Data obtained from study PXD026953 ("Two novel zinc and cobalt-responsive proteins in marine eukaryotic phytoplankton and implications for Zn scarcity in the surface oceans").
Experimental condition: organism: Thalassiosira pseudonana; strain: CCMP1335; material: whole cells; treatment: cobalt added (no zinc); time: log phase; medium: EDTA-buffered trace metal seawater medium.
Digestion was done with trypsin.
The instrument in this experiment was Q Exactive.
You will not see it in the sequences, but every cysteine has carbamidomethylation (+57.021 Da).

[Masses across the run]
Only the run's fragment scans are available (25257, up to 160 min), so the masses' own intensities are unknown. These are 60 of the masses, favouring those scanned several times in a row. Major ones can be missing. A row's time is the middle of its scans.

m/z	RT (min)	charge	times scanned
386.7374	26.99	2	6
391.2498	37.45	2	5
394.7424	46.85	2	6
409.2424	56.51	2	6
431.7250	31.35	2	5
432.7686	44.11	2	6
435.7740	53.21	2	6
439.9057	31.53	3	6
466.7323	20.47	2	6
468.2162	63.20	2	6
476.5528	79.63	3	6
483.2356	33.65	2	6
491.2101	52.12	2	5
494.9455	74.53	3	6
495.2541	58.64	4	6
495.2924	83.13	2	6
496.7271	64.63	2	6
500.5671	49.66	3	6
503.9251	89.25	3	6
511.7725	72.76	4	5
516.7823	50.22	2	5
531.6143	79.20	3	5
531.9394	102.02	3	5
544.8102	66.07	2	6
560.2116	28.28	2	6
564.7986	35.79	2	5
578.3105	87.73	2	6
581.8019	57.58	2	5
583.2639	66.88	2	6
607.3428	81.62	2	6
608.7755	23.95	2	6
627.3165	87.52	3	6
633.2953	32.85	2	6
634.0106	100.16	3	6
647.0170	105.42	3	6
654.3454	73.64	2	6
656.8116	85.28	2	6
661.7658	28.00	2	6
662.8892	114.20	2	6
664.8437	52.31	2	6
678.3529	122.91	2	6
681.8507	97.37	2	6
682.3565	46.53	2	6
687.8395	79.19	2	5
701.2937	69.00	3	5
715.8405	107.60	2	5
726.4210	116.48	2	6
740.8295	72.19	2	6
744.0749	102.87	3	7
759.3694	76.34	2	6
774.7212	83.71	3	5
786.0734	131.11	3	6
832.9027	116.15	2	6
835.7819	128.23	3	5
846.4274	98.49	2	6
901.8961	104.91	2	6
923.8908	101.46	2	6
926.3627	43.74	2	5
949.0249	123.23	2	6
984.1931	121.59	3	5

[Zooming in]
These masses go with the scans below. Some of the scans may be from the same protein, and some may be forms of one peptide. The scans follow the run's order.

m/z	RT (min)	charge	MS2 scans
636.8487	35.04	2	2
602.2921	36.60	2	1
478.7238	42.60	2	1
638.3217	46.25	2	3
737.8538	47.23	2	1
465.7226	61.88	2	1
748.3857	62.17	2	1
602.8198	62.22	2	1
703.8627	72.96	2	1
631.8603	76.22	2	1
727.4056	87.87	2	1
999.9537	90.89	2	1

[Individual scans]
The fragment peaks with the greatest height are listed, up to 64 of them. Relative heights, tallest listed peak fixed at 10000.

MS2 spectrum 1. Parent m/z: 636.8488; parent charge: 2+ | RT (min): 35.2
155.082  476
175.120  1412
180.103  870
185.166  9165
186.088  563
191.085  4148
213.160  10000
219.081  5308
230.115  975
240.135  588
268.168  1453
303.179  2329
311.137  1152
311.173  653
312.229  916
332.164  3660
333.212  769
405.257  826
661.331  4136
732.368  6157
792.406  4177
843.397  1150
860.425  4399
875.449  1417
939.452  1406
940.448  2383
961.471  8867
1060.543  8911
Top hit: IVVTQATQEGAR
Match probability: 99%
Source protein: Homoserine kinase (THAPSDRAFT_28592, B8C5L6, Thalassiosira pseudonana)
What each peak is: 175.120 -> y1 | 185.166 -> a2 | 213.160 -> b2 | 230.115 -> int(TQ) | 303.179 -> y3 | 312.229 -> b3 | 661.331 -> y6 | 732.368 -> y7 | 843.397 -> y8-NH3 | 860.425 -> y8 | 961.471 -> y9 | 1060.543 -> y10

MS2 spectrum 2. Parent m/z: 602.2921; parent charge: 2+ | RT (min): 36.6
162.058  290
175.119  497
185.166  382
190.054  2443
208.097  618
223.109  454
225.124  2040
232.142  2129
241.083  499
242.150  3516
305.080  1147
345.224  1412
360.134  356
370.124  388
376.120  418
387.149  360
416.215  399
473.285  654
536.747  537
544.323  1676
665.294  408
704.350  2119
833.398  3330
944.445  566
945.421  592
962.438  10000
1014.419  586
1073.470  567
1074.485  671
Top hit: LQEECAQLGR
Match probability: 99%
Source protein: ABC transporter (THAPSDRAFT_268766, B8C0B8, Thalassiosira pseudonana)
What each peak is: 175.119 -> y1 | 225.124 -> b2-NH3 | 232.142 -> y2 | 242.150 -> b2 | 345.224 -> y3 | 360.134 -> int(CAQ) | 387.149 -> int(QEE) | 473.285 -> y4 | 536.747 -> y9-H2O²⁺ | 544.323 -> y5 | 704.350 -> y6 | 833.398 -> y7 | 945.421 -> y8-NH3 | 962.438 -> y8 | 1073.470 -> y9-NH3

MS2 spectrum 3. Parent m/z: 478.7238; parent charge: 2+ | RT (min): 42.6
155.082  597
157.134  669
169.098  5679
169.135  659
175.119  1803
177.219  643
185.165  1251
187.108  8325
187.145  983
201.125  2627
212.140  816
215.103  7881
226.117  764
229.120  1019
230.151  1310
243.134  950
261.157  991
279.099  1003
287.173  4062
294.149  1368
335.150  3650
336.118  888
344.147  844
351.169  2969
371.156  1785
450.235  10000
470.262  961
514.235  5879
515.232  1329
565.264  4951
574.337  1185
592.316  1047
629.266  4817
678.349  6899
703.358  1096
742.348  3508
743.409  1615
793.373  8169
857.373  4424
Top hit: VDLDYGM[Oxidation]K
Match probability: 99%
Source protein: Uncharacterized protein (THAPSDRAFT_268304, B8BUW3, Thalassiosira pseudonana)
What each peak is: 187.108 -> a2 | 215.103 -> b2 | 230.151 -> y2-CH4SO | 287.173 -> y3-CH4SO | 294.149 -> y2 | 336.118 -> int(DYG) | 344.147 -> int(DLD) | 351.169 -> y3 | 450.235 -> y4-CH4SO | 514.235 -> y4 | 565.264 -> y5-CH4SO | 629.266 -> y5 | 678.349 -> y6-CH4SO | 742.348 -> y6 | 793.373 -> y7-CH4SO | 857.373 -> y7

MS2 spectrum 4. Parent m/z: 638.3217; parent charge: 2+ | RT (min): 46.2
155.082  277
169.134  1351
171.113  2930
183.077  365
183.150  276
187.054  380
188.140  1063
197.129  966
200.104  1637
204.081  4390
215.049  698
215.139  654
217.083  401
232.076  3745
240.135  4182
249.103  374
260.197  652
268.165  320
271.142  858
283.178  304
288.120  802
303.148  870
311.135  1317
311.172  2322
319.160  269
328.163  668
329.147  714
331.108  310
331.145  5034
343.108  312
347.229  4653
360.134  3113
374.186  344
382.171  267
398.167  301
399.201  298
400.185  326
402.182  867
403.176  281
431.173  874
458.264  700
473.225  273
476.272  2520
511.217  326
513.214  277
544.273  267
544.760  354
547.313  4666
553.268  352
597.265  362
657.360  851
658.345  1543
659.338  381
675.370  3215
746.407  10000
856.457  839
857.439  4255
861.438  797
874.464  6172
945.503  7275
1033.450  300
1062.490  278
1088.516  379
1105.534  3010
Top hit: GLCAQAQAESLK
Match probability: 99%
Source protein: 40S ribosomal protein S3 (THAPSDRAFT_28049, B8C0D4, Thalassiosira pseudonana)
What each peak is: 171.113 -> b2 | 200.104 -> int(AQ) | 204.081 -> int(CA-CO) | 217.083 -> int(ES) | 232.076 -> int(CA) | 260.197 -> y2 | 271.142 -> int(AQA) | 288.120 -> int(AES) | 303.148 -> a3 | 311.135 -> int(QAE-H2O) | 328.163 -> int(QAQ) | 329.147 -> int(QAE) | 331.145 -> b3 | 347.229 -> y3 | 360.134 -> int(CAQ) | 374.186 -> a4 | 399.201 -> int(AQAQ) | 400.185 -> int(AQAE) | 402.182 -> b4 | 431.173 -> int(CAQA) | 458.264 -> y4-H2O | 476.272 -> y4 | 513.214 -> b5-NH3 | 544.760 -> y10-NH3²⁺ | 547.313 -> y5 | 553.268 -> y10²⁺ | 657.360 -> y6-H2O | 658.345 -> y6-NH3 | 675.370 -> y6 | 746.407 -> y7 | 856.457 -> y8-H2O | 857.439 -> y8-NH3 | 874.464 -> y8 | 945.503 -> y9 | 1088.516 -> y10-NH3 | 1105.534 -> y10

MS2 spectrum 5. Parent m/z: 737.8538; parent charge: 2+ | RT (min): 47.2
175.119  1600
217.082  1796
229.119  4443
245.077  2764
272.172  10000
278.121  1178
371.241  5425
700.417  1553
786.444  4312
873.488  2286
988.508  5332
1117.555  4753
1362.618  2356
Top hit: IDEEDSSSQIVPR
Match probability: 99%
Source protein: Inward rectifier potassium channel C-terminal domain-containing protein (THAPSDRAFT_5256, B8C2E6, Thalassiosira pseudonana)
What each peak is: 175.119 -> y1 | 217.082 -> int(DE-CO) | 229.119 -> b2 | 245.077 -> int(DE) | 272.172 -> y2 | 371.241 -> y3 | 786.444 -> y7 | 873.488 -> y8 | 988.508 -> y9 | 1117.555 -> y10

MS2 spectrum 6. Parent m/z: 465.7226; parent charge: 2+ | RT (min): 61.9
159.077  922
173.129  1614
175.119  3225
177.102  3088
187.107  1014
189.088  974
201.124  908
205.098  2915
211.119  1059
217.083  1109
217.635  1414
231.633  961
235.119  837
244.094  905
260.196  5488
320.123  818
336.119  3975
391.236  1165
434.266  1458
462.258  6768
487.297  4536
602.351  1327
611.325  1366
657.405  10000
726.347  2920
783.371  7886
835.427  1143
Top hit: FGDGYMIK
Match probability: 99%
Source protein: 40S ribosomal protein S3 (THAPSDRAFT_28049, B8C0D4, Thalassiosira pseudonana)
What each peak is: 177.102 -> a2 | 205.098 -> b2 | 260.196 -> y2 | 320.123 -> b3 | 336.119 -> int(DGY) | 391.236 -> y3 | 611.325 -> y5 | 726.347 -> y6 | 783.371 -> y7

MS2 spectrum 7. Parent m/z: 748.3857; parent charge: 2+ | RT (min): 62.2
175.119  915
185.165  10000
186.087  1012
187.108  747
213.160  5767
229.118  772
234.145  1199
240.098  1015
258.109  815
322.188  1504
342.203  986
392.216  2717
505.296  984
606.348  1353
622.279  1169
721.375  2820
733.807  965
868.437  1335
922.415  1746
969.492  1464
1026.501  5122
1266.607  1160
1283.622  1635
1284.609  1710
Top hit: IVEQGTFDTLSASK
Match probability: 99%
Source protein: ABC transporter (THAPSDRAFT_268766, B8C0B8, Thalassiosira pseudonana)
What each peak is: 185.165 -> a2 | 186.087 -> int(QG) | 213.160 -> b2 | 229.118 -> int(VE) | 234.145 -> y2 | 240.098 -> int(EQ-H2O) | 258.109 -> int(EQ) | 342.203 -> b3 | 392.216 -> y4 | 505.296 -> y5 | 606.348 -> y6 | 721.375 -> y7 | 868.437 -> y8 | 969.492 -> y9 | 1283.622 -> y12

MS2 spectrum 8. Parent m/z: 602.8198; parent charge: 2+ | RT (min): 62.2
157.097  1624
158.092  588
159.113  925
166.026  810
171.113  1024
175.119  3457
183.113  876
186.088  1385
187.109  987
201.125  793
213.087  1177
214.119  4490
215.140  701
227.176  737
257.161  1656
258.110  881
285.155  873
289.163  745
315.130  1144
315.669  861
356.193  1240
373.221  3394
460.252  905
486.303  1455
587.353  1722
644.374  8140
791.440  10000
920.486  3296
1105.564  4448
Top hit: VGGAEFGTLPTR
Match probability: 99%
Source protein: Inward rectifier potassium channel C-terminal domain-containing protein (THAPSDRAFT_5256, B8C2E6, Thalassiosira pseudonana)
What each peak is: 157.097 -> b2 | 158.092 -> y1-NH3 | 175.119 -> y1 | 186.088 -> int(GGA) | 214.119 -> b3 | 215.140 -> int(TL) | 257.161 -> a4 | 258.110 -> int(GAE) | 285.155 -> b4 | 315.130 -> int(GGAE) | 356.193 -> y3-NH3 | 373.221 -> y3 | 486.303 -> y4 | 587.353 -> y5 | 644.374 -> y6 | 791.440 -> y7 | 920.486 -> y8 | 1105.564 -> y11

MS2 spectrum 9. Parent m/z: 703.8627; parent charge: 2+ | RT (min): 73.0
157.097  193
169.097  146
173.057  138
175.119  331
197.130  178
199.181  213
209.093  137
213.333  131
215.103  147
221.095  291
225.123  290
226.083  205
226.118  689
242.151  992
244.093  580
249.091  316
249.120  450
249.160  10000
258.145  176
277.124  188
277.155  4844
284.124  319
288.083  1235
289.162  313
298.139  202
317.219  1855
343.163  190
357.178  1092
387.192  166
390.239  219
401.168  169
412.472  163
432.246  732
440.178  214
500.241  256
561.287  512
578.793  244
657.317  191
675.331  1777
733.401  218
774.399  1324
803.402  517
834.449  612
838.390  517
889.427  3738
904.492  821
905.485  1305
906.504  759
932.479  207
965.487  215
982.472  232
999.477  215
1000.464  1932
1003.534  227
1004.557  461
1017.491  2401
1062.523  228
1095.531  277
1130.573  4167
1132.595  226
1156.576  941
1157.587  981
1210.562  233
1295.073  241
Top hit: YILQDVNEDGIK
Match probability: 99%
Source protein: Uncharacterized protein (FCP2, B8C0G1, Thalassiosira pseudonana)
What each peak is: 173.057 -> int(DG) | 215.103 -> int(DV) | 242.151 -> int(LQ) | 244.093 -> int(QD) | 249.160 -> a2 | 277.155 -> b2 | 317.219 -> y3 | 343.163 -> int(QDV) | 357.178 -> int(LQD) | 390.239 -> b3 | 432.246 -> y4 | 500.241 -> y9-H2O²⁺ | 561.287 -> y5 | 657.317 -> y6-H2O | 675.331 -> y6 | 774.399 -> y7 | 889.427 -> y8 | 999.477 -> y9-H2O | 1000.464 -> y9-NH3 | 1017.491 -> y9 | 1130.573 -> y10

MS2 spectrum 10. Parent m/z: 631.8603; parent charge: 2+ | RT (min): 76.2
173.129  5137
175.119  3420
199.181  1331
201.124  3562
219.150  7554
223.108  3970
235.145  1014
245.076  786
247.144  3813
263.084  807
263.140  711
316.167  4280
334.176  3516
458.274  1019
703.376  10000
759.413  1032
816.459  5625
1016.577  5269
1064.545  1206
Top hit: FVSLIASSPSVR
Match probability: 99%
Source protein: ATP synthase gamma chain, chloroplastic (THAPSDRAFT_40156, B8C0W4, Thalassiosira pseudonana)
What each peak is: 173.129 -> int(SL-CO) | 175.119 -> y1 | 201.124 -> int(SL) | 219.150 -> a2 | 247.144 -> b2 | 316.167 -> b3-H2O | 334.176 -> b3 | 458.274 -> y4 | 703.376 -> y7 | 816.459 -> y8 | 1016.577 -> y10

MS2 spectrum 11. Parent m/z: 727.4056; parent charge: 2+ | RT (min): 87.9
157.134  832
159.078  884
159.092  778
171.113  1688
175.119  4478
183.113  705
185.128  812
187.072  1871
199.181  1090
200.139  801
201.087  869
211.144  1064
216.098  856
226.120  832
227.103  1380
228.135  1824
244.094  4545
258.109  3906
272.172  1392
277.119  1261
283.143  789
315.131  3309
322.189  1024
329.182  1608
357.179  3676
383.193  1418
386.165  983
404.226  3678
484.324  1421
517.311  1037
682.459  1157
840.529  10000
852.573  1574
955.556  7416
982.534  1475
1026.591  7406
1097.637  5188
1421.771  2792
Top hit: LGGEAADLPLLTQR
Match probability: 99%
Source protein: ATP synthase gamma chain, chloroplastic (THAPSDRAFT_40156, B8C0W4, Thalassiosira pseudonana)
What each peak is: 159.078 -> int(GE-CO) | 171.113 -> b2 | 175.119 -> y1 | 187.072 -> int(GE) | 200.139 -> a3 | 201.087 -> int(EA) | 211.144 -> int(LP) | 228.135 -> b3 | 244.094 -> int(GGE) | 258.109 -> int(GEA) | 315.131 -> int(GGEA) | 329.182 -> a4 | 357.179 -> b4 | 404.226 -> y3 | 517.311 -> y4 | 840.529 -> y7 | 955.556 -> y8 | 1026.591 -> y9 | 1097.637 -> y10

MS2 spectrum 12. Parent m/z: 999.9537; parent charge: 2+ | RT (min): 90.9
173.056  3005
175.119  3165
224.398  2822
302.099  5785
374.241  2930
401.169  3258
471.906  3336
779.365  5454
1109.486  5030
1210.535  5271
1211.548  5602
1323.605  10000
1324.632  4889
Top hit: GDEVFQLTSQDGDFGVER
Match probability: 90%
Source protein: ATP synthase gamma chain, chloroplastic (THAPSDRAFT_40156, B8C0W4, Thalassiosira pseudonana)
What each peak is: 173.056 -> b2 | 175.119 -> y1 | 302.099 -> b3 | 401.169 -> b4 | 779.365 -> y7 | 1109.486 -> y10 | 1210.535 -> y11 | 1211.548 -> y11 isotope | 1323.605 -> y12

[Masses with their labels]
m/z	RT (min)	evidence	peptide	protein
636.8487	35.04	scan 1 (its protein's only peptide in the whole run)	IVVTQATQEGAR	Homoserine kinase (B8C5L6) (rests on one peptide)
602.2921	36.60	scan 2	LQEECAQLGR	ABC transporter (B8C0B8)
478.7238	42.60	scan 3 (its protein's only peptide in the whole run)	VDLDYGM[Oxidation]K	Uncharacterized protein (B8BUW3) (rests on one peptide)
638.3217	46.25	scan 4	GLCAQAQAESLK	40S ribosomal protein S3 (B8C0D4)
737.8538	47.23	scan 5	IDEEDSSSQIVPR	Inward rectifier potassium channel C-terminal domain-containing protein (B8C2E6)
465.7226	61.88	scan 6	FGDGYMIK	40S ribosomal protein S3 (B8C0D4)
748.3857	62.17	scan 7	IVEQGTFDTLSASK	ABC transporter (B8C0B8)
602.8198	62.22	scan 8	VGGAEFGTLPTR	Inward rectifier potassium channel C-terminal domain-containing protein (B8C2E6)
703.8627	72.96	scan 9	YILQDVNEDGIK	FCP2
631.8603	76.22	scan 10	FVSLIASSPSVR	ATP synthase gamma chain, chloroplastic (B8C0W4)
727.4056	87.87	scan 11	LGGEAADLPLLTQR	ATP synthase gamma chain, chloroplastic (B8C0W4)
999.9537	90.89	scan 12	GDEVFQLTSQDGDFGVER	ATP synthase gamma chain, chloroplastic (B8C0W4)

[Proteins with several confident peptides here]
- Scans 2 and 7: 2 peptides of ABC transporter (THAPSDRAFT_268766, B8C0B8, Thalassiosira pseudonana). These scans cover residues 268-277 and 595-608 of its 620 residues.
- Scans 4 and 6: 2 peptides of 40S ribosomal protein S3 (THAPSDRAFT_28049, B8C0D4, Thalassiosira pseudonana). These scans cover residues 99-110 and 156-163 of its 270 residues.
- Scans 5 and 8: 2 peptides of Inward rectifier potassium channel C-terminal domain-containing protein (THAPSDRAFT_5256, B8C2E6, Thalassiosira pseudonana). These scans cover residues 264-275 and 541-553 of its 690 residues.
- Scans 10, 11 and 12: 3 peptides of ATP synthase gamma chain, chloroplastic (THAPSDRAFT_40156, B8C0W4, Thalassiosira pseudonana). These scans cover residues 112-125, 228-239 and 253-270 of its 367 residues.